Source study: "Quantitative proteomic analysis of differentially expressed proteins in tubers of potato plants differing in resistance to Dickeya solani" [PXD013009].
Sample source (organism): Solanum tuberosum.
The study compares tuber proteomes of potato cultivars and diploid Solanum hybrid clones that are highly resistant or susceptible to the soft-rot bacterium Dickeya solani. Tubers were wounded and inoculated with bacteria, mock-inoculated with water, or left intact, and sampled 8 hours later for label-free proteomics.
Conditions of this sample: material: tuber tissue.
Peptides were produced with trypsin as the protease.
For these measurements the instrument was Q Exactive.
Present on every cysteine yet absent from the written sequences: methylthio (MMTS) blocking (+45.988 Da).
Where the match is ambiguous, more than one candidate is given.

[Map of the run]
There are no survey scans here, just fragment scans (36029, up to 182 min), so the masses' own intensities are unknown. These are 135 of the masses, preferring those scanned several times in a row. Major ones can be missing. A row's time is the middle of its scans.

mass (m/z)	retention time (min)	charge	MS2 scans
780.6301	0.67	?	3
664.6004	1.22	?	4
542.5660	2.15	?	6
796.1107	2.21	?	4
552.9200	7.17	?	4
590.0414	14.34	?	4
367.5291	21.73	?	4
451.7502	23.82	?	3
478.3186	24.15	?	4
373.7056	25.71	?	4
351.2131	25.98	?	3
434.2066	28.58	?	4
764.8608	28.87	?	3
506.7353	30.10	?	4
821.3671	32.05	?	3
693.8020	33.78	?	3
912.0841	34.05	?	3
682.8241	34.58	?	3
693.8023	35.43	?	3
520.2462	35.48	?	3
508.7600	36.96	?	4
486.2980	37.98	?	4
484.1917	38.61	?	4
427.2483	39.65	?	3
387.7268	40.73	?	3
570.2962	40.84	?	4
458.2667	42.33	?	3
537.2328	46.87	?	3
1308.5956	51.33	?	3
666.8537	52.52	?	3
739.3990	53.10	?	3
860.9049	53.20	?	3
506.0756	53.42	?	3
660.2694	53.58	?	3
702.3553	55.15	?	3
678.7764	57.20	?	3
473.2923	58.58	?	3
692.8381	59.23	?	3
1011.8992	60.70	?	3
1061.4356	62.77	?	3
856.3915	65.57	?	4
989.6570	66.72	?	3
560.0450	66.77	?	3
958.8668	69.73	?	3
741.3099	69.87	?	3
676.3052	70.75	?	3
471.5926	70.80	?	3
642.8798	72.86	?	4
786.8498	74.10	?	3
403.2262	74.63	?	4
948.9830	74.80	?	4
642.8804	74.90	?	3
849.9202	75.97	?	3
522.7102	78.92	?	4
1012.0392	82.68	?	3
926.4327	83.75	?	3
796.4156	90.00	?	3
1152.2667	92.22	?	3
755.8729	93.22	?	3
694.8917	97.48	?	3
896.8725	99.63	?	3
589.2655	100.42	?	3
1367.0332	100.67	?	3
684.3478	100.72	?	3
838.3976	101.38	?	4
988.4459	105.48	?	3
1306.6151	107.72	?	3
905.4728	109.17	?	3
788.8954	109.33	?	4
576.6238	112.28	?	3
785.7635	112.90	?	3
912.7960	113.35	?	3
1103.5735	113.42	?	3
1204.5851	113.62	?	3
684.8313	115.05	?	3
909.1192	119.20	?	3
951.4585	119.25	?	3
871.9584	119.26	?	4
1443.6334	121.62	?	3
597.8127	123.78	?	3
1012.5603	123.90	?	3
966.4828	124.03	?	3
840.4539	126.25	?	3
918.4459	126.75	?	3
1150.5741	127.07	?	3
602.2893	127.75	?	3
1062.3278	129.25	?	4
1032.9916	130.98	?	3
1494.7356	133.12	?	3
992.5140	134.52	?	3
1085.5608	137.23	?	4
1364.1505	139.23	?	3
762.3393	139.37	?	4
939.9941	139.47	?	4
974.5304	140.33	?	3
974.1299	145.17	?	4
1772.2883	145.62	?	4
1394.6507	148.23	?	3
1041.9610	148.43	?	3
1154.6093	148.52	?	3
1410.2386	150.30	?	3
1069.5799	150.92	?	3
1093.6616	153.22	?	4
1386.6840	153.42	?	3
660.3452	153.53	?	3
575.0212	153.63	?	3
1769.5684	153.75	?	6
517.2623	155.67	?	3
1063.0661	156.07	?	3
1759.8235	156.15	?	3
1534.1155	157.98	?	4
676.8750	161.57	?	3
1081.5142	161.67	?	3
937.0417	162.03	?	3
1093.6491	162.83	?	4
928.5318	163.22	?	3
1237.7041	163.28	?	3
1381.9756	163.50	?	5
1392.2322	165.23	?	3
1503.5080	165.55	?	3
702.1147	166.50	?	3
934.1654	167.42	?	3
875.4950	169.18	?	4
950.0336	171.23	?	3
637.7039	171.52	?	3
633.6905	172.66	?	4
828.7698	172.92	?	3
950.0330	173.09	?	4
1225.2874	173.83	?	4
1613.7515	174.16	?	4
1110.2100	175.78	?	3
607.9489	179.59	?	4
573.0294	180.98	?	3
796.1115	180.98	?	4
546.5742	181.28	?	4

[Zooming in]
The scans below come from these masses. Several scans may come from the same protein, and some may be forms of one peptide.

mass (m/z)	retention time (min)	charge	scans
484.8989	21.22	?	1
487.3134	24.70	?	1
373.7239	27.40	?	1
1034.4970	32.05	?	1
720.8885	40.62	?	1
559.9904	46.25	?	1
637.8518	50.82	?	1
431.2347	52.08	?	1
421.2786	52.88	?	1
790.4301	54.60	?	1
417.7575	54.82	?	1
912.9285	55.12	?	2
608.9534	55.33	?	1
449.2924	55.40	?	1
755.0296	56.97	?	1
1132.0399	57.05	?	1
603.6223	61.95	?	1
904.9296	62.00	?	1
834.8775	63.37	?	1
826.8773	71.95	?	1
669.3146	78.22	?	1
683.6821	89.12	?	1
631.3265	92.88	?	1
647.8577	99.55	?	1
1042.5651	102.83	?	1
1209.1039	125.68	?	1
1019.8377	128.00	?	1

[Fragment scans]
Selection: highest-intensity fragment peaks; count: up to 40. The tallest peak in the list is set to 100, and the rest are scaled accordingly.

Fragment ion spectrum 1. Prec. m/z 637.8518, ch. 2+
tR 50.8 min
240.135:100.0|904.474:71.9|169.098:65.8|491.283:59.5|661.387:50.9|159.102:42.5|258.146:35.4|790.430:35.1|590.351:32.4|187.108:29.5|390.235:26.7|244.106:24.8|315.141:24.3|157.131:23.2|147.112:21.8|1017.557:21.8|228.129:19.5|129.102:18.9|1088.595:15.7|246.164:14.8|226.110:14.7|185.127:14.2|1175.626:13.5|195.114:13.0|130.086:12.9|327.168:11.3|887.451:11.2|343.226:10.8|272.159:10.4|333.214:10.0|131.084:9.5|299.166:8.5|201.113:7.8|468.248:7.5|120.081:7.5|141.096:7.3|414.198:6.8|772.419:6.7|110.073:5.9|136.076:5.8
Top hit: VSALNEAVTGSVK - 0.99
Identified fragments:
240.135:100.0 b(3)-H2O|904.474:71.9 y(9)|169.098:65.8 b(2)-H2O|491.283:59.5 y(5)|661.387:50.9 y(7)|159.102:42.5 unassigned|258.146:35.4 b(3)|790.430:35.1 y(8)|590.351:32.4 y(6)|187.108:29.5 b(2)|390.235:26.7 y(4)|244.106:24.8 unassigned|315.141:24.3 unassigned|157.131:23.2 unassigned|147.112:21.8 y(1)|1017.557:21.8 y(10)|228.129:19.5 unassigned|129.102:18.9 y(1)-H2O|1088.595:15.7 y(11)|246.164:14.8 unassigned|226.110:14.7 unassigned|185.127:14.2 int AL|1175.626:13.5 y(12)|195.114:13.0 unassigned|130.086:12.9 y(1)-NH3|327.168:11.3 unassigned|887.451:11.2 y(9)-NH3|343.226:10.8 unassigned|272.159:10.4 int SAL|333.214:10.0 y(3)|131.084:9.5 unassigned|299.166:8.5 unassigned|201.113:7.8 unassigned|468.248:7.5 b(5)-NH3|120.081:7.5 unassigned|141.096:7.3 unassigned|414.198:6.8 int NEAV|772.419:6.7 y(8)-H2O|110.073:5.9 unassigned|136.076:5.8 unassigned

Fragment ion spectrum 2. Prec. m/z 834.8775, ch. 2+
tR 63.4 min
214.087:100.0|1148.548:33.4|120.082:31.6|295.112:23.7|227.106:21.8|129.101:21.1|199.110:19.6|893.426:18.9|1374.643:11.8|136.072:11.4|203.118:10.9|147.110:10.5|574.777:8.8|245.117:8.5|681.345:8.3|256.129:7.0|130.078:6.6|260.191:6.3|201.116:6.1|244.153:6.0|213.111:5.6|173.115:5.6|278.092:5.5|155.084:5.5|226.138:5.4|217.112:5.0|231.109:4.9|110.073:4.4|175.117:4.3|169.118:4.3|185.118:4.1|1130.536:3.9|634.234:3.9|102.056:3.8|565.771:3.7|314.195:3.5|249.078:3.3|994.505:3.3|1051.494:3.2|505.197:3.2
Top hit: FM[Oxidation]PEPGTPDYEELK - 0.90
Identified fragments:
214.087:100.0 unassigned|1148.548:33.4 y(10)|120.082:31.6 Imm-F|295.112:23.7 b(2)|227.106:21.8 unassigned|129.101:21.1 y(1)-H2O|199.110:19.6 unassigned|893.426:18.9 y(7)|1374.643:11.8 y(12)|136.072:11.4 unassigned|203.118:10.9 unassigned|147.110:10.5 unassigned|574.777:8.8 y(10)++|245.117:8.5 unassigned|681.345:8.3 y(5)|256.129:7.0 int PGT|130.078:6.6 unassigned|260.191:6.3 unassigned|201.116:6.1 unassigned|244.153:6.0 unassigned|213.111:5.6 unassigned|173.115:5.6 unassigned|278.092:5.5 unassigned|155.084:5.5 unassigned|226.138:5.4 unassigned|217.112:5.0 unassigned|231.109:4.9 unassigned|110.073:4.4 unassigned|175.117:4.3 unassigned|169.118:4.3 unassigned|185.118:4.1 unassigned|1130.536:3.9 y(10)-H2O|634.234:3.9 int PDYEE|102.056:3.8 Imm-E|565.771:3.7 y(10)-H2O++|314.195:3.5 unassigned|249.078:3.3 unassigned|994.505:3.3 unassigned|1051.494:3.2 y(9)|505.197:3.2 int PDYE

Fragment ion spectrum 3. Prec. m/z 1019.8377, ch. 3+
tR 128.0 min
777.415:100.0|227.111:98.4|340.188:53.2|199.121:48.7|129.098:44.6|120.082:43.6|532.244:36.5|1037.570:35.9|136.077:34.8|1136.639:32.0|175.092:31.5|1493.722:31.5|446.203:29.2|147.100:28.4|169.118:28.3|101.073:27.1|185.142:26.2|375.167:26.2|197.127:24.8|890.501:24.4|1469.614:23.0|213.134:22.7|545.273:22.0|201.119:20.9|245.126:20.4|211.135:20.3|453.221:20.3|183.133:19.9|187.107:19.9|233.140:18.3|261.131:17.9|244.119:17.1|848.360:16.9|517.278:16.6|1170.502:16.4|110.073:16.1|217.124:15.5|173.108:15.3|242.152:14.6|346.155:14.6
Top hit: LNSSEGHLESNEGDPELIVFIPFTADVK - 0.60
Identified fragments:
777.415:100.0 y(7)|227.111:98.4 unassigned|340.188:53.2 int PEL|199.121:48.7 unassigned|129.098:44.6 unassigned|120.082:43.6 Imm-F|532.244:36.5 int PFTAD|1037.570:35.9 y(9)|136.077:34.8 unassigned|1136.639:32.0 y(10)|175.092:31.5 unassigned|1493.722:31.5 unassigned|446.203:29.2 unassigned|147.100:28.4 unassigned|169.118:28.3 unassigned|101.073:27.1 unassigned|185.142:26.2 unassigned|375.167:26.2 unassigned|197.127:24.8 unassigned|890.501:24.4 y(8)|1469.614:23.0 b(14)|213.134:22.7 unassigned|545.273:22.0 unassigned|201.119:20.9 unassigned|245.126:20.4 unassigned|211.135:20.3 unassigned|453.221:20.3 unassigned|183.133:19.9 unassigned|187.107:19.9 unassigned|233.140:18.3 unassigned|261.131:17.9 unassigned|244.119:17.1 unassigned|848.360:16.9 b(16)++|517.278:16.6 unassigned|1170.502:16.4 unassigned|110.073:16.1 Imm-H|217.124:15.5 unassigned|173.108:15.3 unassigned|242.152:14.6 unassigned|346.155:14.6 unassigned

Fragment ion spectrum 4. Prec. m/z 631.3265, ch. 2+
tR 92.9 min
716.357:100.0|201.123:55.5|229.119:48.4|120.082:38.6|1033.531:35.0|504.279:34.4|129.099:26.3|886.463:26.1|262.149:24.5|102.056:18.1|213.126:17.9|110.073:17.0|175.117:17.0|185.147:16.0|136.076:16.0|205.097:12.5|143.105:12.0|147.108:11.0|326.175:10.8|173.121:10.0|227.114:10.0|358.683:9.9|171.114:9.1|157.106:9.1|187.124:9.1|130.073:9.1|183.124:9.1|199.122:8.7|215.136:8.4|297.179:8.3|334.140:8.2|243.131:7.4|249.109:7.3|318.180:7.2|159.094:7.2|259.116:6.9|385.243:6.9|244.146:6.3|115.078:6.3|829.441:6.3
Top hit: VEFGLPDLESR - 0.99
Identified fragments:
716.357:100.0 y(6)|201.123:55.5 a(2)|229.119:48.4 b(2)|120.082:38.6 Imm-F|1033.531:35.0 y(9)|504.279:34.4 y(4)|129.099:26.3 unassigned|886.463:26.1 y(8)|262.149:24.5 y(2)|102.056:18.1 Imm-E|213.126:17.9 unassigned|110.073:17.0 unassigned|175.117:17.0 y(1)|185.147:16.0 unassigned|136.076:16.0 unassigned|205.097:12.5 int FG|143.105:12.0 unassigned|147.108:11.0 unassigned|326.175:10.8 unassigned|173.121:10.0 unassigned|227.114:10.0 unassigned|358.683:9.9 y(6)++|171.114:9.1 int GL|157.106:9.1 unassigned|187.124:9.1 unassigned|130.073:9.1 unassigned|183.124:9.1 unassigned|199.122:8.7 unassigned|215.136:8.4 unassigned|297.179:8.3 unassigned|334.140:8.2 int EFG|243.131:7.4 unassigned|249.109:7.3 unassigned|318.180:7.2 int FGL|159.094:7.2 unassigned|259.116:6.9 unassigned|385.243:6.9 unassigned|244.146:6.3 unassigned|115.078:6.3 unassigned|829.441:6.3 y(7)

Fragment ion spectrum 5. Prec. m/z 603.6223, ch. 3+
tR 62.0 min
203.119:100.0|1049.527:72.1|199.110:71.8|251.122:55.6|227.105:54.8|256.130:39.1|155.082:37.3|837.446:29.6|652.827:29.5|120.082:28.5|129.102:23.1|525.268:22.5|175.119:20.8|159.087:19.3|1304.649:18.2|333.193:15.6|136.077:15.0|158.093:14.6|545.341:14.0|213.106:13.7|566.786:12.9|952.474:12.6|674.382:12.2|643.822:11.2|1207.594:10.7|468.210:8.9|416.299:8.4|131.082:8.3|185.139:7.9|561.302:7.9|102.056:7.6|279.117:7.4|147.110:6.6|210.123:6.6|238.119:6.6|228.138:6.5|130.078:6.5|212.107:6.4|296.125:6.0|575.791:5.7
Top hit: FMPEPGTPDYEELKR - 0.99
Identified fragments:
203.119:100.0 unassigned|1049.527:72.1 y(8)|199.110:71.8 unassigned|251.122:55.6 a(2)|227.105:54.8 int PE|256.130:39.1 int PGT|155.082:37.3 int PG|837.446:29.6 y(6)|652.827:29.5 y(11)++|120.082:28.5 Imm-F|129.102:23.1 unassigned|525.268:22.5 y(8)++|175.119:20.8 y(1)|159.087:19.3 unassigned|1304.649:18.2 y(11)|333.193:15.6 unassigned|136.077:15.0 Imm-Y|158.093:14.6 y(1)-NH3|545.341:14.0 y(4)|213.106:13.7 unassigned|566.786:12.9 y(9)-H2O++|952.474:12.6 y(7)|674.382:12.2 y(5)|643.822:11.2 y(11)-H2O++|1207.594:10.7 y(10)|468.210:8.9 int PGTPD|416.299:8.4 y(3)|131.082:8.3 unassigned|185.139:7.9 unassigned|561.302:7.9 unassigned|102.056:7.6 Imm-E|279.117:7.4 b(2)|147.110:6.6 unassigned|210.123:6.6 unassigned|238.119:6.6 int PGT-H2O|228.138:6.5 unassigned|130.078:6.5 unassigned|212.107:6.4 unassigned|296.125:6.0 unassigned|575.791:5.7 y(9)++

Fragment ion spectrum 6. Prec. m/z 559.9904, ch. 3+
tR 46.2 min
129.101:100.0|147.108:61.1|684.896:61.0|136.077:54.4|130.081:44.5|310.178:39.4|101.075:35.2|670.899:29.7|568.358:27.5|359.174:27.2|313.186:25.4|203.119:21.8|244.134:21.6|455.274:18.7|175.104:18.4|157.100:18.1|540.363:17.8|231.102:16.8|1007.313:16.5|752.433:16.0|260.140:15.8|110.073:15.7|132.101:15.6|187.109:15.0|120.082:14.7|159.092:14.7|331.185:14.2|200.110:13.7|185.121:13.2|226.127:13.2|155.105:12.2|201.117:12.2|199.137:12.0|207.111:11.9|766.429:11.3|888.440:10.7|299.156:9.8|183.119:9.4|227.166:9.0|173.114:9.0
Top hit: RIQGIPHLRPAEYK - 0.90
Identified fragments:
129.101:100.0 y(1)-H2O|147.108:61.1 unassigned|684.896:61.0 b(12)++|136.077:54.4 Imm-Y|130.081:44.5 unassigned|310.178:39.4 y(2)|101.075:35.2 unassigned|670.899:29.7 unassigned|568.358:27.5 b(5)|359.174:27.2 unassigned|313.186:25.4 unassigned|203.119:21.8 unassigned|244.134:21.6 unassigned|455.274:18.7 b(4)|175.104:18.4 unassigned|157.100:18.1 unassigned|540.363:17.8 a(5)|231.102:16.8 unassigned|1007.313:16.5 unassigned|752.433:16.0 y(13)-H2O++|260.140:15.8 unassigned|110.073:15.7 Imm-H|132.101:15.6 unassigned|187.109:15.0 unassigned|120.082:14.7 unassigned|159.092:14.7 unassigned|331.185:14.2 unassigned|200.110:13.7 unassigned|185.121:13.2 unassigned|226.127:13.2 unassigned|155.105:12.2 unassigned|201.117:12.2 unassigned|199.137:12.0 unassigned|207.111:11.9 unassigned|766.429:11.3 b(13)++|888.440:10.7 unassigned|299.156:9.8 unassigned|183.119:9.4 unassigned|227.166:9.0 unassigned|173.114:9.0 unassigned

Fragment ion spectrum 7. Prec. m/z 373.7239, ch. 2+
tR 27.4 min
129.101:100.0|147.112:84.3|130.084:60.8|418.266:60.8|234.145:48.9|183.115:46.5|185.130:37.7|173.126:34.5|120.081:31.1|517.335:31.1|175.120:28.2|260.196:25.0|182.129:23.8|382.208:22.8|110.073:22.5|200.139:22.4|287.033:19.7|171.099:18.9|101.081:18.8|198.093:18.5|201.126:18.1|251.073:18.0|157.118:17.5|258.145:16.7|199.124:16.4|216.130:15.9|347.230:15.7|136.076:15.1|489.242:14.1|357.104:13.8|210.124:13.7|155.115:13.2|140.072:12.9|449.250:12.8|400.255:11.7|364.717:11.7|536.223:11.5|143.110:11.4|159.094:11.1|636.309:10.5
Top hit: SIQASIK - 0.75
Identified fragments:
129.101:100.0 y(1)-H2O|147.112:84.3 y(1)|130.084:60.8 y(1)-NH3|418.266:60.8 y(4)|234.145:48.9 unassigned|183.115:46.5 b(2)-H2O|185.130:37.7 unassigned|173.126:34.5 a(2)|120.081:31.1 unassigned|517.335:31.1 unassigned|175.120:28.2 unassigned|260.196:25.0 y(2)|182.129:23.8 unassigned|382.208:22.8 b(4)-H2O|110.073:22.5 unassigned|200.139:22.4 unassigned|287.033:19.7 unassigned|171.099:18.9 unassigned|101.081:18.8 unassigned|198.093:18.5 unassigned|201.126:18.1 b(2)|251.073:18.0 unassigned|157.118:17.5 unassigned|258.145:16.7 unassigned|199.124:16.4 unassigned|216.130:15.9 unassigned|347.230:15.7 y(3)|136.076:15.1 unassigned|489.242:14.1 unassigned|357.104:13.8 unassigned|210.124:13.7 unassigned|155.115:13.2 unassigned|140.072:12.9 unassigned|449.250:12.8 unassigned|400.255:11.7 y(4)-H2O|364.717:11.7 parent-H2O++|536.223:11.5 unassigned|143.110:11.4 unassigned|159.094:11.1 unassigned|636.309:10.5 unassigned

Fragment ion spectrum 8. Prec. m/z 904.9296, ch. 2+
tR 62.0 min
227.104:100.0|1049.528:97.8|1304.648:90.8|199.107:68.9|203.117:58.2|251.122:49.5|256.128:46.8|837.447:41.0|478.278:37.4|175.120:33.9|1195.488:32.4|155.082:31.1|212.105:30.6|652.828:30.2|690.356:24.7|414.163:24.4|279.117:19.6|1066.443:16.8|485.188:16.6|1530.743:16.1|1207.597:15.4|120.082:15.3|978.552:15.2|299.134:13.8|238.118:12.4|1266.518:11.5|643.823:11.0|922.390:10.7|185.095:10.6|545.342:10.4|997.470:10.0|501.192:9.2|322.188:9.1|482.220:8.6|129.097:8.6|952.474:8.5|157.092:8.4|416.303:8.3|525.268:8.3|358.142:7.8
The same neutral mass as scan 5, at another charge and at about the same time. Recurring here: that scan's y(4), y(6), y(7), y(8), y(8)++, y(10), y(11) and y(11)++.
Top hit: FMPEPGTPDYEELKR - 0.99
Identified fragments:
227.104:100.0 int PE|1049.528:97.8 y(8)|1304.648:90.8 y(11)|199.107:68.9 int TP|203.117:58.2 unassigned|251.122:49.5 a(2)|256.128:46.8 int PGT|837.447:41.0 y(6)|478.278:37.4 unassigned|175.120:33.9 y(1)|1195.488:32.4 unassigned|155.082:31.1 int PG|212.105:30.6 unassigned|652.828:30.2 y(11)++|690.356:24.7 unassigned|414.163:24.4 unassigned|279.117:19.6 b(2)|1066.443:16.8 unassigned|485.188:16.6 unassigned|1530.743:16.1 y(13)|1207.597:15.4 y(10)|120.082:15.3 Imm-F|978.552:15.2 unassigned|299.134:13.8 unassigned|238.118:12.4 int PGT-H2O|1266.518:11.5 unassigned|643.823:11.0 y(11)-H2O++|922.390:10.7 unassigned|185.095:10.6 unassigned|545.342:10.4 y(4)|997.470:10.0 unassigned|501.192:9.2 unassigned|322.188:9.1 unassigned|482.220:8.6 unassigned|129.097:8.6 unassigned|952.474:8.5 y(7)|157.092:8.4 unassigned|416.303:8.3 unassigned|525.268:8.3 y(8)++|358.142:7.8 int MPE

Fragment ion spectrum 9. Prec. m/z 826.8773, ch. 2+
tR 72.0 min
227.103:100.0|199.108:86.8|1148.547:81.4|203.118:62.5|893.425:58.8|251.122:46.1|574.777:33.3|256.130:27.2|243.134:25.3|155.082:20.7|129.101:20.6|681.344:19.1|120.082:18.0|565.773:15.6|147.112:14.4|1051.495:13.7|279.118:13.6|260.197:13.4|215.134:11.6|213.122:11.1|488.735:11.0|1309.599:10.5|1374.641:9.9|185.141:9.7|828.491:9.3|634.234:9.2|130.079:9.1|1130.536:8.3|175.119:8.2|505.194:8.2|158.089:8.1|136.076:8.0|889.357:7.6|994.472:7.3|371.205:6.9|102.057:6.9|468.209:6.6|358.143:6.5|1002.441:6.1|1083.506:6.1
Compared with scan 2, this peptide measures about 16.00 Da lighter. The peaks in common include scan 2's y(5), y(7), y(9), y(10), y(10)++ and y(12). Shifted by that mass: scan 2's b(2) to 279.118.
Top hit: FMPEPGTPDYEELK - 0.99
Identified fragments:
227.103:100.0 int PE|199.108:86.8 int TP|1148.547:81.4 y(10)|203.118:62.5 unassigned|893.425:58.8 y(7)|251.122:46.1 a(2)|574.777:33.3 y(10)++|256.130:27.2 int PGT|243.134:25.3 int EL|155.082:20.7 int PG|129.101:20.6 y(1)-H2O|681.344:19.1 y(5)|120.082:18.0 Imm-F|565.773:15.6 y(10)-H2O++|147.112:14.4 y(1)|1051.495:13.7 y(9)|279.118:13.6 b(2)|260.197:13.4 y(2)|215.134:11.6 unassigned|213.122:11.1 unassigned|488.735:11.0 y(8)-H2O++|1309.599:10.5 unassigned|1374.641:9.9 y(12)|185.141:9.7 unassigned|828.491:9.3 unassigned|634.234:9.2 int PDYEE|130.079:9.1 unassigned|1130.536:8.3 y(10)-H2O|175.119:8.2 unassigned|505.194:8.2 int PDYE|158.089:8.1 unassigned|136.076:8.0 Imm-Y|889.357:7.6 unassigned|994.472:7.3 y(8)|371.205:6.9 unassigned|102.057:6.9 Imm-E|468.209:6.6 int PGTPD|358.143:6.5 int MPE|1002.441:6.1 unassigned|1083.506:6.1 unassigned

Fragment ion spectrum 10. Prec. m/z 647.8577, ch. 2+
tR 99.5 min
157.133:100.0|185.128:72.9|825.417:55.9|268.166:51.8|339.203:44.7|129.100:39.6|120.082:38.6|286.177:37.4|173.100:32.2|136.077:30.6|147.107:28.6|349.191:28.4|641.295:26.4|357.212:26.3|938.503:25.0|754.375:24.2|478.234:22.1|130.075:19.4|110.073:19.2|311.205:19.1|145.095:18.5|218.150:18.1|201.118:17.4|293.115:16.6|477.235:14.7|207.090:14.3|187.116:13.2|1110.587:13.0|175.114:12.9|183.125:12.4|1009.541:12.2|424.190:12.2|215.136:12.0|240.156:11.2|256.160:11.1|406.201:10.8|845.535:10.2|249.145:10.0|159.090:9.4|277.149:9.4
Top hit: ALTAIALYEMAK - 0.99
Identified fragments:
157.133:100.0 a(2)|185.128:72.9 b(2)|825.417:55.9 y(7)|268.166:51.8 b(3)-H2O|339.203:44.7 b(4)-H2O|129.100:39.6 unassigned|120.082:38.6 unassigned|286.177:37.4 b(3)|173.100:32.2 unassigned|136.077:30.6 Imm-Y|147.107:28.6 unassigned|349.191:28.4 y(3)|641.295:26.4 y(5)|357.212:26.3 b(4)|938.503:25.0 y(8)|754.375:24.2 y(6)|478.234:22.1 y(4)|130.075:19.4 unassigned|110.073:19.2 unassigned|311.205:19.1 unassigned|145.095:18.5 unassigned|218.150:18.1 y(2)|201.118:17.4 unassigned|293.115:16.6 int YE|477.235:14.7 int ALYE|207.090:14.3 unassigned|187.116:13.2 unassigned|1110.587:13.0 y(10)|175.114:12.9 unassigned|183.125:12.4 unassigned|1009.541:12.2 y(9)|424.190:12.2 unassigned|215.136:12.0 unassigned|240.156:11.2 unassigned|256.160:11.1 unassigned|406.201:10.8 unassigned|845.535:10.2 unassigned|249.145:10.0 unassigned|159.090:9.4 unassigned|277.149:9.4 unassigned

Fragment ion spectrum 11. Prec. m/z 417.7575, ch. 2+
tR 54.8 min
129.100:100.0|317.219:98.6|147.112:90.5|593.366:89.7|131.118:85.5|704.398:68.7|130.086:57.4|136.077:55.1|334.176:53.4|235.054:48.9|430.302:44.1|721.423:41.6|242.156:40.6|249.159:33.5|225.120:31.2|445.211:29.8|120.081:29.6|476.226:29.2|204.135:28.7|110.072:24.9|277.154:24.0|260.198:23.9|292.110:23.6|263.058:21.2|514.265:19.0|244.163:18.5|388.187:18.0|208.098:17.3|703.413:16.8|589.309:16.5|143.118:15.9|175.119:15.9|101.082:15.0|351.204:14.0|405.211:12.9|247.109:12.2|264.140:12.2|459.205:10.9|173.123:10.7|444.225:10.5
Top hit: IQYIGLK - 0.99
Identified fragments:
129.100:100.0 unassigned|317.219:98.6 y(3)|147.112:90.5 y(1)|593.366:89.7 y(5)|131.118:85.5 unassigned|704.398:68.7 y(6)-NH3|130.086:57.4 y(1)-NH3|136.077:55.1 Imm-Y|334.176:53.4 int YIG|235.054:48.9 unassigned|430.302:44.1 y(4)|721.423:41.6 y(6)|242.156:40.6 unassigned|249.159:33.5 int YI-CO|225.120:31.2 b(2)-NH3|445.211:29.8 unassigned|120.081:29.6 unassigned|476.226:29.2 unassigned|204.135:28.7 unassigned|110.072:24.9 unassigned|277.154:24.0 int YI|260.198:23.9 y(2)|292.110:23.6 unassigned|263.058:21.2 unassigned|514.265:19.0 unassigned|244.163:18.5 unassigned|388.187:18.0 b(3)-NH3|208.098:17.3 unassigned|703.413:16.8 unassigned|589.309:16.5 unassigned|143.118:15.9 unassigned|175.119:15.9 unassigned|101.082:15.0 unassigned|351.204:14.0 unassigned|405.211:12.9 b(3)|247.109:12.2 unassigned|264.140:12.2 unassigned|459.205:10.9 unassigned|173.123:10.7 unassigned|444.225:10.5 unassigned

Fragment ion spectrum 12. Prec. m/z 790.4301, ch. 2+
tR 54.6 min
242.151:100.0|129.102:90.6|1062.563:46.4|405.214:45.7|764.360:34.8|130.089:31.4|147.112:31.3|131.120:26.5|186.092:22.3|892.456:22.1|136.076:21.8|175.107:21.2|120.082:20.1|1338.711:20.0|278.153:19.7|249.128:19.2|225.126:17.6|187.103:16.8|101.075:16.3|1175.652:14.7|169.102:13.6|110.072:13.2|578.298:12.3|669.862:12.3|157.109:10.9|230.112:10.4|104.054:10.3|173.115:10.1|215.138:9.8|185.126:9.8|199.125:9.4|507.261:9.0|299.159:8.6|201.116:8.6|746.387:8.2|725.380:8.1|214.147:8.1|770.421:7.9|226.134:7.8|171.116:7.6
Relative to scan 11, the neutral mass is about 745.35 Da heavier. Shared peaks include scan 11's b(3) and y(1). Shifted by that mass: scan 11's y(3) to 1062.563 (y(10) here), y(4) to 1175.652 (y(11) here), y(5) to 1338.711 (y(12) here).
Top hit: IQYIGLKGEATQMK - 0.99
Identified fragments:
242.151:100.0 b(2)|129.102:90.6 y(1)-H2O|1062.563:46.4 y(10)|405.214:45.7 b(3)|764.360:34.8 y(7)|130.089:31.4 y(1)-NH3|147.112:31.3 y(1)|131.120:26.5 unassigned|186.092:22.3 unassigned|892.456:22.1 y(8)|136.076:21.8 Imm-Y|175.107:21.2 unassigned|120.082:20.1 unassigned|1338.711:20.0 y(12)|278.153:19.7 y(2)|249.128:19.2 unassigned|225.126:17.6 b(2)-NH3|187.103:16.8 unassigned|101.075:16.3 unassigned|1175.652:14.7 y(11)|169.102:13.6 unassigned|110.072:13.2 unassigned|578.298:12.3 y(5)|669.862:12.3 y(12)++|157.109:10.9 unassigned|230.112:10.4 int TQ|104.054:10.3 Imm-M|173.115:10.1 unassigned|215.138:9.8 unassigned|185.126:9.8 unassigned|199.125:9.4 unassigned|507.261:9.0 y(4)|299.159:8.6 unassigned|201.116:8.6 unassigned|746.387:8.2 unassigned|725.380:8.1 y(13)-NH3++|214.147:8.1 unassigned|770.421:7.9 unassigned|226.134:7.8 unassigned|171.116:7.6 unassigned

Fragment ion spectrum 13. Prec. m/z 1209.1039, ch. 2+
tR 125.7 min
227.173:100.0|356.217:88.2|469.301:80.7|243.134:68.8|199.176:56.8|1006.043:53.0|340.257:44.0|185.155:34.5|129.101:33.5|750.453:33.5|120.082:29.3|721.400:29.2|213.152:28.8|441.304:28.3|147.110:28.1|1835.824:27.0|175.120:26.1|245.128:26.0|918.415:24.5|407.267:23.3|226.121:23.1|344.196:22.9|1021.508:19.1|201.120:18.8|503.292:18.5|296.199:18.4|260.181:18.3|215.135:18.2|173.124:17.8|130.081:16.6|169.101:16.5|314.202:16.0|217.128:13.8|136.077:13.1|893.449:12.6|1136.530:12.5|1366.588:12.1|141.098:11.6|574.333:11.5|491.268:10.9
Top hit: LILELPAGMLDDDQGDFAGTAVR - 0.99
Identified fragments:
227.173:100.0 b(2)|356.217:88.2 int ILE|469.301:80.7 b(4)|243.134:68.8 unassigned|199.176:56.8 unassigned|1006.043:53.0 unassigned|340.257:44.0 b(3)|185.155:34.5 unassigned|129.101:33.5 unassigned|750.453:33.5 unassigned|120.082:29.3 Imm-F|721.400:29.2 y(7)|213.152:28.8 unassigned|441.304:28.3 a(4)|147.110:28.1 unassigned|1835.824:27.0 y(18)|175.120:26.1 y(1)|245.128:26.0 unassigned|918.415:24.5 y(18)++|407.267:23.3 unassigned|226.121:23.1 int PAG|344.196:22.9 unassigned|1021.508:19.1 y(10)|201.120:18.8 unassigned|503.292:18.5 y(5)|296.199:18.4 unassigned|260.181:18.3 unassigned|215.135:18.2 unassigned|173.124:17.8 unassigned|130.081:16.6 unassigned|169.101:16.5 unassigned|314.202:16.0 unassigned|217.128:13.8 unassigned|136.077:13.1 unassigned|893.449:12.6 y(9)|1136.530:12.5 y(11)|1366.588:12.1 y(13)|141.098:11.6 unassigned|574.333:11.5 y(6)|491.268:10.9 unassigned

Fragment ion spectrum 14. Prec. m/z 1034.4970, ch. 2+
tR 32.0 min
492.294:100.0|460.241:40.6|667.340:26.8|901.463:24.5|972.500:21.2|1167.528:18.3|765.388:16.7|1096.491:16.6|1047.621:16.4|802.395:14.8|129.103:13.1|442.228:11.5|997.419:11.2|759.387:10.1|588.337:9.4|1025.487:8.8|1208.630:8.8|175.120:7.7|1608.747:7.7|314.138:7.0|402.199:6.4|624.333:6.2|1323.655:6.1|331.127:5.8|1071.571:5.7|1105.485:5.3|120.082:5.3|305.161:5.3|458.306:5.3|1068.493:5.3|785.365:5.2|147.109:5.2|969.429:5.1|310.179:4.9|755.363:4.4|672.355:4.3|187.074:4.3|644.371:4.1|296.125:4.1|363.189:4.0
Top hit: SGEGVESVDHVAPSEKPSEK - 0.90
Identified fragments:
492.294:100.0 unassigned|460.241:40.6 y(4)|667.340:26.8 unassigned|901.463:24.5 y(8)|972.500:21.2 y(9)|1167.528:18.3 b(12)|765.388:16.7 unassigned|1096.491:16.6 b(11)|1047.621:16.4 unassigned|802.395:14.8 unassigned|129.103:13.1 y(1)-H2O|442.228:11.5 y(4)-H2O|997.419:11.2 b(10)|759.387:10.1 unassigned|588.337:9.4 y(5)|1025.487:8.8 parent-H2O++|1208.630:8.8 y(11)|175.120:7.7 unassigned|1608.747:7.7 b(16)|314.138:7.0 unassigned|402.199:6.4 unassigned|624.333:6.2 unassigned|1323.655:6.1 y(12)|331.127:5.8 b(4)|1071.571:5.7 y(10)|1105.485:5.3 unassigned|120.082:5.3 unassigned|305.161:5.3 unassigned|458.306:5.3 unassigned|1068.493:5.3 a(11)|785.365:5.2 unassigned|147.109:5.2 unassigned|969.429:5.1 a(10)|310.179:4.9 unassigned|755.363:4.4 unassigned|672.355:4.3 unassigned|187.074:4.3 unassigned|644.371:4.1 unassigned|296.125:4.1 unassigned|363.189:4.0 y(3)

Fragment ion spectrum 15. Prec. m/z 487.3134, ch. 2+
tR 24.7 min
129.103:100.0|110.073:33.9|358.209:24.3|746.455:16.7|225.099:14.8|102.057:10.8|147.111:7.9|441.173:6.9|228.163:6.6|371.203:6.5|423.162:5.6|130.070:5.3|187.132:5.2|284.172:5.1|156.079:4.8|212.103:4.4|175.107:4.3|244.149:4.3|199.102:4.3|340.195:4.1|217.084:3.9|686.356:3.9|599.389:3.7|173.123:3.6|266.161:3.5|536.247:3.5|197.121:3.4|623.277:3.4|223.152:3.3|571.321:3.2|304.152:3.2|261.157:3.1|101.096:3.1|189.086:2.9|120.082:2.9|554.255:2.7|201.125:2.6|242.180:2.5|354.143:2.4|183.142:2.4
Top hit: VKFLKPNK - 0.98
Identified fragments:
129.103:100.0 y(1)-H2O|110.073:33.9 unassigned|358.209:24.3 y(3)|746.455:16.7 y(6)|225.099:14.8 unassigned|102.057:10.8 unassigned|147.111:7.9 y(1)|441.173:6.9 unassigned|228.163:6.6 unassigned|371.203:6.5 unassigned|423.162:5.6 unassigned|130.070:5.3 unassigned|187.132:5.2 unassigned|284.172:5.1 unassigned|156.079:4.8 unassigned|212.103:4.4 unassigned|175.107:4.3 unassigned|244.149:4.3 unassigned|199.102:4.3 unassigned|340.195:4.1 y(3)-H2O|217.084:3.9 unassigned|686.356:3.9 unassigned|599.389:3.7 y(5)|173.123:3.6 unassigned|266.161:3.5 unassigned|536.247:3.5 unassigned|197.121:3.4 unassigned|623.277:3.4 unassigned|223.152:3.3 unassigned|571.321:3.2 unassigned|304.152:3.2 unassigned|261.157:3.1 y(2)|101.096:3.1 unassigned|189.086:2.9 unassigned|120.082:2.9 Imm-F|554.255:2.7 unassigned|201.125:2.6 unassigned|242.180:2.5 unassigned|354.143:2.4 unassigned|183.142:2.4 unassigned
Apparently also in the isolation window: HSESLSEDSISHK/3 at m/z 485.90, with 225.099 (b(2)) | 284.172 (y(2)) | 354.143 (b(3)) | 371.203 (y(3)) | 441.173 (b(4)) | 554.255 (b(5)) | 571.321 (y(5))

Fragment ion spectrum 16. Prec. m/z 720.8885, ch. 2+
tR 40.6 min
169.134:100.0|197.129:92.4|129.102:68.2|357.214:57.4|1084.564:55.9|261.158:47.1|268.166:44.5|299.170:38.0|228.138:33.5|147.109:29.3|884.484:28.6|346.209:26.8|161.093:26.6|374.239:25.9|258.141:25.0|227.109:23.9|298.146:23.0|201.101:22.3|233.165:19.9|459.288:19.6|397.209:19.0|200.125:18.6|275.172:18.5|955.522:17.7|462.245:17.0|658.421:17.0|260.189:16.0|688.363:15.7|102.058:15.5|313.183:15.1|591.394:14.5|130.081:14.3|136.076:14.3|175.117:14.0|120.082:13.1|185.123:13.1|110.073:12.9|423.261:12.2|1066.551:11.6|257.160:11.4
Top hit: VKANTSSPVAEPVAA - 0.90
Identified fragments:
169.134:100.0 unassigned|197.129:92.4 unassigned|129.102:68.2 unassigned|357.214:57.4 y(4)|1084.564:55.9 b(11)|261.158:47.1 unassigned|268.166:44.5 unassigned|299.170:38.0 unassigned|228.138:33.5 unassigned|147.109:29.3 unassigned|884.484:28.6 b(9)|346.209:26.8 unassigned|161.093:26.6 y(2)|374.239:25.9 unassigned|258.141:25.0 unassigned|227.109:23.9 unassigned|298.146:23.0 unassigned|201.101:22.3 unassigned|233.165:19.9 unassigned|459.288:19.6 unassigned|397.209:19.0 unassigned|200.125:18.6 unassigned|275.172:18.5 unassigned|955.522:17.7 b(10)|462.245:17.0 unassigned|658.421:17.0 unassigned|260.189:16.0 unassigned|688.363:15.7 b(7)|102.058:15.5 unassigned|313.183:15.1 unassigned|591.394:14.5 unassigned|130.081:14.3 unassigned|136.076:14.3 unassigned|175.117:14.0 unassigned|120.082:13.1 unassigned|185.123:13.1 unassigned|110.073:12.9 unassigned|423.261:12.2 unassigned|1066.551:11.6 b(11)-H2O|257.160:11.4 unassigned

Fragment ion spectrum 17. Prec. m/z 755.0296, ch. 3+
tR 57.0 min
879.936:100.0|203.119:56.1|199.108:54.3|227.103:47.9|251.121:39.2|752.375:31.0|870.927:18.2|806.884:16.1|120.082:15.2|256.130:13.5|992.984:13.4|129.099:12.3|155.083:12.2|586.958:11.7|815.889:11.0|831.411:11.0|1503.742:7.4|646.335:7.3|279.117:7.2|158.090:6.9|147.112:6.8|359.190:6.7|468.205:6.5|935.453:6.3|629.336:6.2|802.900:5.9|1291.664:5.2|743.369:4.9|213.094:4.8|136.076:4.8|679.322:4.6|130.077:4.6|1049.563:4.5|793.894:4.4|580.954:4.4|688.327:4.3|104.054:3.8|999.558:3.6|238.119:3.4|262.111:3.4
Relative to scan 5, this peptide measures about 454.22 Da heavier. Shared peaks include that scan's b(2). Shifted by that mass, divided by the ion's charge: that scan's y(1) to 629.336 (y(5) here), y(4) to 999.558 (y(8) here), y(6) to 1291.664 (y(10) here), y(8) to 1503.742 (y(12) here), y(8)++ to 752.375 (y(12)++ here).
Top hit: FMPEPGTPDYEELKRNPDK - 0.99
Identified fragments:
879.936:100.0 y(15)++|203.119:56.1 unassigned|199.108:54.3 int TP|227.103:47.9 int PE|251.121:39.2 a(2)|752.375:31.0 y(12)++|870.927:18.2 y(15)-H2O++|806.884:16.1 unassigned|120.082:15.2 Imm-F|256.130:13.5 int PGT|992.984:13.4 y(17)++|129.099:12.3 unassigned|155.083:12.2 int PG|586.958:11.7 unassigned|815.889:11.0 unassigned|831.411:11.0 y(14)++|1503.742:7.4 y(12)|646.335:7.3 y(10)++|279.117:7.2 b(2)|158.090:6.9 unassigned|147.112:6.8 y(1)|359.190:6.7 y(3)|468.205:6.5 int PGTPD|935.453:6.3 y(16)-H2O++|629.336:6.2 y(5)|802.900:5.9 y(13)++|1291.664:5.2 y(10)|743.369:4.9 y(12)-H2O++|213.094:4.8 unassigned|136.076:4.8 Imm-Y|679.322:4.6 unassigned|130.077:4.6 unassigned|1049.563:4.5 unassigned|793.894:4.4 y(13)-H2O++|580.954:4.4 unassigned|688.327:4.3 unassigned|104.054:3.8 Imm-M|999.558:3.6 y(8)|238.119:3.4 int PGT-H2O|262.111:3.4 unassigned

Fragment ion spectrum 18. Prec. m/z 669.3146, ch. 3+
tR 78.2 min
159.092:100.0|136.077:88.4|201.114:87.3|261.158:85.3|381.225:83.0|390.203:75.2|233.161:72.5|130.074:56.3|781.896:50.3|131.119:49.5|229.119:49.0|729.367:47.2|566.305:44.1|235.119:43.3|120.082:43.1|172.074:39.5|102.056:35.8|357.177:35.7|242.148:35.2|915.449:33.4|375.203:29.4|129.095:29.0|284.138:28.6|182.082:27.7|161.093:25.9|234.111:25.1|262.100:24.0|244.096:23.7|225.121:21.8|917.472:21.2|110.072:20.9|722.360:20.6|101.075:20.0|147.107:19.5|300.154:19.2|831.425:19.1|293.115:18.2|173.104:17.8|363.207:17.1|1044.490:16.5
Top hit: LQDIAEYEEWYGQPHK - 0.90
Identified fragments:
159.092:100.0 Imm-W|136.077:88.4 Imm-Y|201.114:87.3 unassigned|261.158:85.3 unassigned|381.225:83.0 y(3)|390.203:75.2 unassigned|233.161:72.5 unassigned|130.074:56.3 unassigned|781.896:50.3 unassigned|131.119:49.5 unassigned|229.119:49.0 unassigned|729.367:47.2 y(6)|566.305:44.1 y(5)|235.119:43.3 unassigned|120.082:43.1 unassigned|172.074:39.5 unassigned|102.056:35.8 Imm-E|357.177:35.7 b(3)|242.148:35.2 b(2)|915.449:33.4 y(7)|375.203:29.4 unassigned|129.095:29.0 unassigned|284.138:28.6 unassigned|182.082:27.7 unassigned|161.093:25.9 unassigned|234.111:25.1 unassigned|262.100:24.0 unassigned|244.096:23.7 unassigned|225.121:21.8 b(2)-NH3|917.472:21.2 unassigned|110.072:20.9 Imm-H|722.360:20.6 unassigned|101.075:20.0 unassigned|147.107:19.5 unassigned|300.154:19.2 int DIA|831.425:19.1 unassigned|293.115:18.2 unassigned|173.104:17.8 unassigned|363.207:17.1 unassigned|1044.490:16.5 y(8)

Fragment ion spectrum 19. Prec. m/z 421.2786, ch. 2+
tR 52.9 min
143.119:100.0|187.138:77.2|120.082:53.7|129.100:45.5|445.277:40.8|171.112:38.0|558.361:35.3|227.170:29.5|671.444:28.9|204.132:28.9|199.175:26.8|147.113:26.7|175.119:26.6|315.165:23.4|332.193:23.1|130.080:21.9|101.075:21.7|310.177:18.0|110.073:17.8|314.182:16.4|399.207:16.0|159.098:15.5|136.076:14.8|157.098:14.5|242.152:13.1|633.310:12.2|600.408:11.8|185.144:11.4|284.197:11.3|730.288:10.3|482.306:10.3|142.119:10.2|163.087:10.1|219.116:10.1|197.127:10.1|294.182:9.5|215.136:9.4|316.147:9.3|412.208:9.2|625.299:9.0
Top hit: AVILLQGK - 0.98
Identified fragments:
143.119:100.0 a(2)|187.138:77.2 unassigned|120.082:53.7 unassigned|129.100:45.5 unassigned|445.277:40.8 y(4)|171.112:38.0 b(2)|558.361:35.3 y(5)|227.170:29.5 unassigned|671.444:28.9 y(6)|204.132:28.9 y(2)|199.175:26.8 unassigned|147.113:26.7 y(1)|175.119:26.6 unassigned|315.165:23.4 y(3)-NH3|332.193:23.1 y(3)|130.080:21.9 unassigned|101.075:21.7 unassigned|310.177:18.0 unassigned|110.073:17.8 unassigned|314.182:16.4 y(3)-H2O|399.207:16.0 unassigned|159.098:15.5 unassigned|136.076:14.8 unassigned|157.098:14.5 unassigned|242.152:13.1 unassigned|633.310:12.2 unassigned|600.408:11.8 unassigned|185.144:11.4 unassigned|284.197:11.3 b(3)|730.288:10.3 unassigned|482.306:10.3 unassigned|142.119:10.2 unassigned|163.087:10.1 unassigned|219.116:10.1 unassigned|197.127:10.1 unassigned|294.182:9.5 unassigned|215.136:9.4 unassigned|316.147:9.3 unassigned|412.208:9.2 unassigned|625.299:9.0 unassigned

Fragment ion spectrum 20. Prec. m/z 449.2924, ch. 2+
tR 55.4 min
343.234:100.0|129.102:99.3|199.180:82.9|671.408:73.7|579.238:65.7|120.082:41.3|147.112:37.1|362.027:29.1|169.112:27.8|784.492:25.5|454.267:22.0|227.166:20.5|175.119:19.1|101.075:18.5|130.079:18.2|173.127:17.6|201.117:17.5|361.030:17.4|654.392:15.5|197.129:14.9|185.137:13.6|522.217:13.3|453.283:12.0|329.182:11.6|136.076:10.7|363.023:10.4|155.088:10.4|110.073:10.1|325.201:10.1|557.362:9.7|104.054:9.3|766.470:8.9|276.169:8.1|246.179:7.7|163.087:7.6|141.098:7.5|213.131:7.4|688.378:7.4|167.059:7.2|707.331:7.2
Top hit: ILSIQPVK - 0.99
Identified fragments:
343.234:100.0 y(3)|129.102:99.3 y(1)-H2O|199.180:82.9 a(2)|671.408:73.7 y(6)|579.238:65.7 unassigned|120.082:41.3 unassigned|147.112:37.1 y(1)|362.027:29.1 unassigned|169.112:27.8 unassigned|784.492:25.5 y(7)|454.267:22.0 y(4)-NH3|227.166:20.5 unassigned|175.119:19.1 unassigned|101.075:18.5 unassigned|130.079:18.2 unassigned|173.127:17.6 unassigned|201.117:17.5 unassigned|361.030:17.4 unassigned|654.392:15.5 unassigned|197.129:14.9 unassigned|185.137:13.6 unassigned|522.217:13.3 unassigned|453.283:12.0 y(4)-H2O|329.182:11.6 int SIQ|136.076:10.7 unassigned|363.023:10.4 unassigned|155.088:10.4 unassigned|110.073:10.1 unassigned|325.201:10.1 unassigned|557.362:9.7 unassigned|104.054:9.3 unassigned|766.470:8.9 unassigned|276.169:8.1 unassigned|246.179:7.7 y(2)|163.087:7.6 unassigned|141.098:7.5 unassigned|213.131:7.4 unassigned|688.378:7.4 unassigned|167.059:7.2 unassigned|707.331:7.2 unassigned

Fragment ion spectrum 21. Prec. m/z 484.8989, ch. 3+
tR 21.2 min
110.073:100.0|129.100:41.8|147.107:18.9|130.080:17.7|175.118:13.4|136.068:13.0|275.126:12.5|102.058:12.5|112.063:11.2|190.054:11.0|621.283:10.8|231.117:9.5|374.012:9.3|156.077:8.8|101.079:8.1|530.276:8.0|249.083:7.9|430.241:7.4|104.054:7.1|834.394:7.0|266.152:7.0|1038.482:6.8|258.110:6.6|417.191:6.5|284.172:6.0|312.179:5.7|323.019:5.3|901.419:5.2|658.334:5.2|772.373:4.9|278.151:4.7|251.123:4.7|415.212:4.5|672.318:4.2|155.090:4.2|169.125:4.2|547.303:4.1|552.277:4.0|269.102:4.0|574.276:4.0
Top hit: MRELQNEHHMK - 0.99
Identified fragments:
110.073:100.0 Imm-H|129.100:41.8 y(1)-H2O|147.107:18.9 unassigned|130.080:17.7 unassigned|175.118:13.4 unassigned|136.068:13.0 unassigned|275.126:12.5 unassigned|102.058:12.5 unassigned|112.063:11.2 unassigned|190.054:11.0 unassigned|621.283:10.8 unassigned|231.117:9.5 unassigned|374.012:9.3 unassigned|156.077:8.8 unassigned|101.079:8.1 unassigned|530.276:8.0 b(4)|249.083:7.9 unassigned|430.241:7.4 unassigned|104.054:7.1 Imm-M|834.394:7.0 unassigned|266.152:7.0 unassigned|1038.482:6.8 b(8)|258.110:6.6 unassigned|417.191:6.5 b(3)|284.172:6.0 unassigned|312.179:5.7 unassigned|323.019:5.3 unassigned|901.419:5.2 b(7)|658.334:5.2 b(5)|772.373:4.9 b(6)|278.151:4.7 y(2)|251.123:4.7 unassigned|415.212:4.5 y(3)|672.318:4.2 unassigned|155.090:4.2 unassigned|169.125:4.2 unassigned|547.303:4.1 unassigned|552.277:4.0 y(4)|269.102:4.0 unassigned|574.276:4.0 y(9)-H2O++

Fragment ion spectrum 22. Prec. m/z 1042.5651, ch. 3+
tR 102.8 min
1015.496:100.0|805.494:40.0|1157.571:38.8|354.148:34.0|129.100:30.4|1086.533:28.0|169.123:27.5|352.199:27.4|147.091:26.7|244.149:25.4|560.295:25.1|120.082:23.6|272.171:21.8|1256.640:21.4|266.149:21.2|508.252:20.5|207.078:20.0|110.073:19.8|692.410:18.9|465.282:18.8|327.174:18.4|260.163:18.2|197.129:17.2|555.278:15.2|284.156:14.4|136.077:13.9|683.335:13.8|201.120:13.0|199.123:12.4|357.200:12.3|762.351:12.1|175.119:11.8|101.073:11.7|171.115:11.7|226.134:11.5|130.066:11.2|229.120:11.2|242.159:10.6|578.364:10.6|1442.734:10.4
Top hit: ITHIINLPTQLDQPVSVVAAPGVSDTHFR - 0.90
Identified fragments:
1015.496:100.0 y(9)|805.494:40.0 b(7)|1157.571:38.8 y(11)|354.148:34.0 unassigned|129.100:30.4 unassigned|1086.533:28.0 y(10)|169.123:27.5 unassigned|352.199:27.4 b(3)|147.091:26.7 unassigned|244.149:25.4 unassigned|560.295:25.1 y(4)|120.082:23.6 Imm-F|272.171:21.8 unassigned|1256.640:21.4 y(12)|266.149:21.2 unassigned|508.252:20.5 y(9)++|207.078:20.0 unassigned|110.073:19.8 Imm-H|692.410:18.9 b(6)|465.282:18.8 b(4)|327.174:18.4 unassigned|260.163:18.2 unassigned|197.129:17.2 b(2)-H2O|555.278:15.2 int PTQLD|284.156:14.4 unassigned|136.077:13.9 unassigned|683.335:13.8 int PTQLDQ|201.120:13.0 unassigned|199.123:12.4 unassigned|357.200:12.3 unassigned|762.351:12.1 y(6)|175.119:11.8 y(1)|101.073:11.7 unassigned|171.115:11.7 int VA|226.134:11.5 unassigned|130.066:11.2 unassigned|229.120:11.2 int LD|242.159:10.6 unassigned|578.364:10.6 b(5)|1442.734:10.4 y(14)

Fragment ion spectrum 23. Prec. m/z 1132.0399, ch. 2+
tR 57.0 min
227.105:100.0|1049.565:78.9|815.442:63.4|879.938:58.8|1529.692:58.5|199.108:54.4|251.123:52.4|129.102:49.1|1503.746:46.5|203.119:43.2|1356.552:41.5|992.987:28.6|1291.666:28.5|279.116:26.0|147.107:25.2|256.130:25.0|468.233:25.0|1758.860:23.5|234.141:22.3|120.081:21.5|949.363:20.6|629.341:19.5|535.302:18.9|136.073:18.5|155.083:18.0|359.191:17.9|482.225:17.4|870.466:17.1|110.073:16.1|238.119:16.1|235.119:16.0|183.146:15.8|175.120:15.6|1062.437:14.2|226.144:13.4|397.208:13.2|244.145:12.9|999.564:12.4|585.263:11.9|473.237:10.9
The same neutral mass as scan 17, at another charge and at about the same time. Recurring here: scan 17's b(2), y(3), y(5), y(8), y(10), y(12), y(15)++ and y(17)++.
Top hit: FMPEPGTPDYEELKRNPDK - 0.90
Identified fragments:
227.105:100.0 unassigned|1049.565:78.9 unassigned|815.442:63.4 unassigned|879.938:58.8 y(15)++|1529.692:58.5 unassigned|199.108:54.4 unassigned|251.123:52.4 a(2)|129.102:49.1 y(1)-H2O|1503.746:46.5 y(12)|203.119:43.2 unassigned|1356.552:41.5 unassigned|992.987:28.6 y(17)++|1291.666:28.5 y(10)|279.116:26.0 b(2)|147.107:25.2 unassigned|256.130:25.0 int PGT|468.233:25.0 unassigned|1758.860:23.5 y(15)|234.141:22.3 unassigned|120.081:21.5 Imm-F|949.363:20.6 unassigned|629.341:19.5 y(5)|535.302:18.9 unassigned|136.073:18.5 unassigned|155.083:18.0 unassigned|359.191:17.9 y(3)|482.225:17.4 int PEPGT|870.466:17.1 unassigned|110.073:16.1 unassigned|238.119:16.1 int PGT-H2O|235.119:16.0 unassigned|183.146:15.8 unassigned|175.120:15.6 unassigned|1062.437:14.2 unassigned|226.144:13.4 unassigned|397.208:13.2 unassigned|244.145:12.9 unassigned|999.564:12.4 y(8)|585.263:11.9 unassigned|473.237:10.9 y(4)

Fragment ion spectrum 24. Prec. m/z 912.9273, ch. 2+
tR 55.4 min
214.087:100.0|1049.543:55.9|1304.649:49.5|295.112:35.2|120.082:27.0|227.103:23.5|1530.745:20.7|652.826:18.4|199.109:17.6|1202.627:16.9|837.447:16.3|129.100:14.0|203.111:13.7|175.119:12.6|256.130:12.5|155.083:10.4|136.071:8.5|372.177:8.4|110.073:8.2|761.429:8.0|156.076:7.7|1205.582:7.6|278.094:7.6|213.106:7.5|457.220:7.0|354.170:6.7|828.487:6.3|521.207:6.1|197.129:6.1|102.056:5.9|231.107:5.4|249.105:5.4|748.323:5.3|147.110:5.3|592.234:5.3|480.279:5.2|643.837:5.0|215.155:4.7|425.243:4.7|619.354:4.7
Compared with scan 5, the neutral mass is about 15.99 Da heavier. The peaks in common include that scan's y(1), y(6), y(11) and y(11)++. Moved by the same mass: that scan's b(2) to 295.112.
Top hit: FM[Oxidation]PEPGTPDYEELKR - 0.90
Identified fragments:
214.087:100.0 unassigned|1049.543:55.9 unassigned|1304.649:49.5 y(11)|295.112:35.2 b(2)|120.082:27.0 Imm-F|227.103:23.5 int PE|1530.745:20.7 y(13)|652.826:18.4 y(11)++|199.109:17.6 int TP|1202.627:16.9 unassigned|837.447:16.3 y(6)|129.100:14.0 unassigned|203.111:13.7 unassigned|175.119:12.6 y(1)|256.130:12.5 int PGT|155.083:10.4 int PG|136.071:8.5 unassigned|372.177:8.4 int EEL|110.073:8.2 unassigned|761.429:8.0 unassigned|156.076:7.7 unassigned|1205.582:7.6 unassigned|278.094:7.6 unassigned|213.106:7.5 unassigned|457.220:7.0 unassigned|354.170:6.7 unassigned|828.487:6.3 unassigned|521.207:6.1 b(4)|197.129:6.1 unassigned|102.056:5.9 Imm-E|231.107:5.4 unassigned|249.105:5.4 unassigned|748.323:5.3 unassigned|147.110:5.3 unassigned|592.234:5.3 unassigned|480.279:5.2 unassigned|643.837:5.0 unassigned|215.155:4.7 unassigned|425.243:4.7 unassigned|619.354:4.7 unassigned

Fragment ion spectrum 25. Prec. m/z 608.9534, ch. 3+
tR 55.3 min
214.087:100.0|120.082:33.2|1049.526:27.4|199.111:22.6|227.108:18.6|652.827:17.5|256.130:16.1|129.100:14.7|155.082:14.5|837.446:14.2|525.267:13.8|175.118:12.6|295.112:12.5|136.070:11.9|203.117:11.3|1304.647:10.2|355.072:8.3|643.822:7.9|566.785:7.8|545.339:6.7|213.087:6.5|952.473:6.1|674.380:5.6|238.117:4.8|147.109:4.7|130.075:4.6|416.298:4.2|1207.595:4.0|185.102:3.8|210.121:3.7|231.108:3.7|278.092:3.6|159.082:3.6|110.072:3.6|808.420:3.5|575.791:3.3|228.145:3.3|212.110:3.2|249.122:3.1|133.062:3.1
The same neutral mass as scan 24, in a different charge state and at about the same time. Recurring here: that scan's b(2), y(1), y(6), y(11) and y(11)++.
Top hit: FM[Oxidation]PEPGTPDYEELKR - 0.99
Identified fragments:
214.087:100.0 unassigned|120.082:33.2 Imm-F|1049.526:27.4 y(8)|199.111:22.6 unassigned|227.108:18.6 unassigned|652.827:17.5 y(11)++|256.130:16.1 int PGT|129.100:14.7 unassigned|155.082:14.5 int PG|837.446:14.2 y(6)|525.267:13.8 y(8)++|175.118:12.6 y(1)|295.112:12.5 b(2)|136.070:11.9 unassigned|203.117:11.3 unassigned|1304.647:10.2 y(11)|355.072:8.3 unassigned|643.822:7.9 y(11)-H2O++|566.785:7.8 y(9)-H2O++|545.339:6.7 y(4)|213.087:6.5 int PD|952.473:6.1 y(7)|674.380:5.6 y(5)|238.117:4.8 int PGT-H2O|147.109:4.7 unassigned|130.075:4.6 unassigned|416.298:4.2 y(3)|1207.595:4.0 y(10)|185.102:3.8 unassigned|210.121:3.7 unassigned|231.108:3.7 unassigned|278.092:3.6 unassigned|159.082:3.6 unassigned|110.072:3.6 unassigned|808.420:3.5 unassigned|575.791:3.3 y(9)++|228.145:3.3 unassigned|212.110:3.2 unassigned|249.122:3.1 unassigned|133.062:3.1 unassigned

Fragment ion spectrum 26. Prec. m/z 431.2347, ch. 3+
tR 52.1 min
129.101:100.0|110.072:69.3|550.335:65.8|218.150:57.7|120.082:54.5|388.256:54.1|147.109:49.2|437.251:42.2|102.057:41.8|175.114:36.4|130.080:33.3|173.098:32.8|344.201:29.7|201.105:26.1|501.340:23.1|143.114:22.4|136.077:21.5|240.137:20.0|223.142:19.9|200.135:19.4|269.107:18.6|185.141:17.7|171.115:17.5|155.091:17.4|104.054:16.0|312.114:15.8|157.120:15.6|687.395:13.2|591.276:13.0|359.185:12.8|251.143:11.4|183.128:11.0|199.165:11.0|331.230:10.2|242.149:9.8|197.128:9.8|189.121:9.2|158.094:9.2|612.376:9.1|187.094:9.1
Top hit: AEKEGFEIGIAK - 0.90
Identified fragments:
129.101:100.0 y(1)-H2O|110.072:69.3 unassigned|550.335:65.8 unassigned|218.150:57.7 y(2)|120.082:54.5 Imm-F|388.256:54.1 y(4)|147.109:49.2 unassigned|437.251:42.2 unassigned|102.057:41.8 unassigned|175.114:36.4 unassigned|130.080:33.3 unassigned|173.098:32.8 unassigned|344.201:29.7 unassigned|201.105:26.1 unassigned|501.340:23.1 y(5)|143.114:22.4 unassigned|136.077:21.5 unassigned|240.137:20.0 unassigned|223.142:19.9 unassigned|200.135:19.4 unassigned|269.107:18.6 unassigned|185.141:17.7 unassigned|171.115:17.5 unassigned|155.091:17.4 unassigned|104.054:16.0 unassigned|312.114:15.8 unassigned|157.120:15.6 unassigned|687.395:13.2 unassigned|591.276:13.0 unassigned|359.185:12.8 unassigned|251.143:11.4 unassigned|183.128:11.0 unassigned|199.165:11.0 unassigned|331.230:10.2 y(3)|242.149:9.8 unassigned|197.128:9.8 unassigned|189.121:9.2 unassigned|158.094:9.2 unassigned|612.376:9.1 y(6)-H2O|187.094:9.1 unassigned

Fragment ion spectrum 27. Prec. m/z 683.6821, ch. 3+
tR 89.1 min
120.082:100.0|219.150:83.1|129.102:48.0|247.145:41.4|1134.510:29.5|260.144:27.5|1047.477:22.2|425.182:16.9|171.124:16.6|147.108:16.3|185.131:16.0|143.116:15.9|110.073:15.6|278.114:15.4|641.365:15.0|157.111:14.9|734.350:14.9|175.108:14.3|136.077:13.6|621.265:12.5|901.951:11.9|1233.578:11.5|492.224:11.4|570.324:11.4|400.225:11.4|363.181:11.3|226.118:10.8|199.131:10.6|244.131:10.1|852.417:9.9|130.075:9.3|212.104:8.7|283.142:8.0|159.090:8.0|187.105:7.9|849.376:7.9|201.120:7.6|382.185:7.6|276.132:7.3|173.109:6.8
Top hit: FVVGLGDKVSPTDIEEGMR - 0.99
Identified fragments:
120.082:100.0 Imm-F|219.150:83.1 a(2)|129.102:48.0 unassigned|247.145:41.4 b(2)|1134.510:29.5 y(10)|260.144:27.5 unassigned|1047.477:22.2 y(9)|425.182:16.9 unassigned|171.124:16.6 unassigned|147.108:16.3 unassigned|185.131:16.0 unassigned|143.116:15.9 unassigned|110.073:15.6 unassigned|278.114:15.4 unassigned|641.365:15.0 unassigned|157.111:14.9 unassigned|734.350:14.9 y(6)|175.108:14.3 unassigned|136.077:13.6 unassigned|621.265:12.5 y(5)|901.951:11.9 y(17)++|1233.578:11.5 y(11)|492.224:11.4 y(4)|570.324:11.4 unassigned|400.225:11.4 b(8)-NH3++|363.181:11.3 y(3)|226.118:10.8 unassigned|199.131:10.6 unassigned|244.131:10.1 int DK|852.417:9.9 y(16)++|130.075:9.3 unassigned|212.104:8.7 unassigned|283.142:8.0 unassigned|159.090:8.0 unassigned|187.105:7.9 unassigned|849.376:7.9 y(7)|201.120:7.6 unassigned|382.185:7.6 unassigned|276.132:7.3 unassigned|173.109:6.8 unassigned

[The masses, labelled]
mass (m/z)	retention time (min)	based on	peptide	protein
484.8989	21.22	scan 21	MRELQNEHHMK	dihydrolipoyl dehydrogenase (M0ZSL5)
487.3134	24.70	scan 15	VKFLKPNK	60S ribosomal protein L27 (A0ABQ7ULP8)
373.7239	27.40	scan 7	SIQASIK (uncertain)	-
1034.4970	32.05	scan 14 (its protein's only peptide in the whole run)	SGEGVESVDHVAPSEKPSEK	dihydrolipoyllysine-residue succinyltransferase (A0ABQ7VZX3) (rests on one peptide)
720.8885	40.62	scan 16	VKANTSSPVAEPVAA	dihydrolipoyl dehydrogenase (M0ZSL5)
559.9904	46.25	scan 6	RIQGIPHLRPAEYK	60S ribosomal protein L34 (A0ABQ7UQ05)
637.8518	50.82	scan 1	VSALNEAVTGSVK	PITH domain-containing protein (A0ABQ7U374)
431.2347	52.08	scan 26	AEKEGFEIGIAK	dihydrolipoyl dehydrogenase (M0ZSL5)
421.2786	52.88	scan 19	AVILLQGK	60S ribosomal protein L27 (A0ABQ7ULP8)
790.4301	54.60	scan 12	IQYIGLKGEATQMK	PITH domain-containing protein (A0ABQ7U374)
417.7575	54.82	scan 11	IQYIGLK	PITH domain-containing protein (A0ABQ7U374)
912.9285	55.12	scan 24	FM[Oxidation]PEPGTPDYEELKR	LOX1.7
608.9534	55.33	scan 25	FM[Oxidation]PEPGTPDYEELKR	LOX1.7
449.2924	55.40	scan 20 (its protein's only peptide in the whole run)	ILSIQPVK	fructose-bisphosphatase (A0ABQ7WTN9) (rests on one peptide)
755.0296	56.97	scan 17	FMPEPGTPDYEELKRNPDK	LOX1.7
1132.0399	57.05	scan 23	FMPEPGTPDYEELKRNPDK	LOX1.7
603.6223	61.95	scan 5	FMPEPGTPDYEELKR	LOX1.7
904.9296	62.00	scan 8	FMPEPGTPDYEELKR	LOX1.7
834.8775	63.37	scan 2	FM[Oxidation]PEPGTPDYEELK	LOX1.7
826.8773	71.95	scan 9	FMPEPGTPDYEELK	LOX1.7
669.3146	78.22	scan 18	LQDIAEYEEWYGQPHK	Semialdehyde dehydrogenase NAD-binding domain-containing protein (A0ABQ7WSA6)
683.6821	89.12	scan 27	FVVGLGDKVSPTDIEEGMR	AAA+ ATPase domain-containing protein (A0ABQ7UIR0)
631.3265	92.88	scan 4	VEFGLPDLESR	AAA+ ATPase domain-containing protein (A0ABQ7UIR0)
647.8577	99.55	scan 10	ALTAIALYEMAK	ADP-sugar diphosphatase (M0ZXE7)
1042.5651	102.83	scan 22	ITHIINLPTQLDQPVSVVAAPGVSDTHFR	ADP-sugar diphosphatase (M0ZXE7)
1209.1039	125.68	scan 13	LILELPAGMLDDDQGDFAGTAVR	ADP-sugar diphosphatase (M0ZXE7)
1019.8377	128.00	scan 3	LNSSEGHLESNEGDPELIVFIPFTADVK (uncertain)	PITH domain-containing protein (A0ABQ7U374), if the peptide is right

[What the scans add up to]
- Scans 1, 11 and 12: 3 peptides of PITH domain-containing protein (KY290_033961, A0ABQ7U374). These scans cover residues 29-41 and 159-172 of its 198 residues. Scan 3 may belong here too.
- Scans 2, 5, 8, 9, 17, 23, 24 and 25: 3 peptides of Probable linoleate 9S-lipoxygenase 7 (LOX1.7, O22507). These scans cover residues 737-755 of its 861 residues.
- Scans 4 and 27: 2 peptides of AAA+ ATPase domain-containing protein (KY290_028606, A0ABQ7UIR0). These scans cover residues 511-529 and 731-741 of its 823 residues.
- Scans 10, 13 and 22: 3 peptides of ADP-sugar diphosphatase (M0ZXE7). These scans cover residues 9-37, 137-159 and 250-261 of its 267 residues.
- Scans 15 and 19: 2 peptides of 60S ribosomal protein L27 (KY290_029073, A0ABQ7ULP8). These scans cover residues 2-17 of its 135 residues.
- Scans 16, 21 and 26: 3 peptides of dihydrolipoyl dehydrogenase (LOC102602804, M0ZSL5). These scans cover residues 144-154, 462-473 and 556-570 of its 570 residues.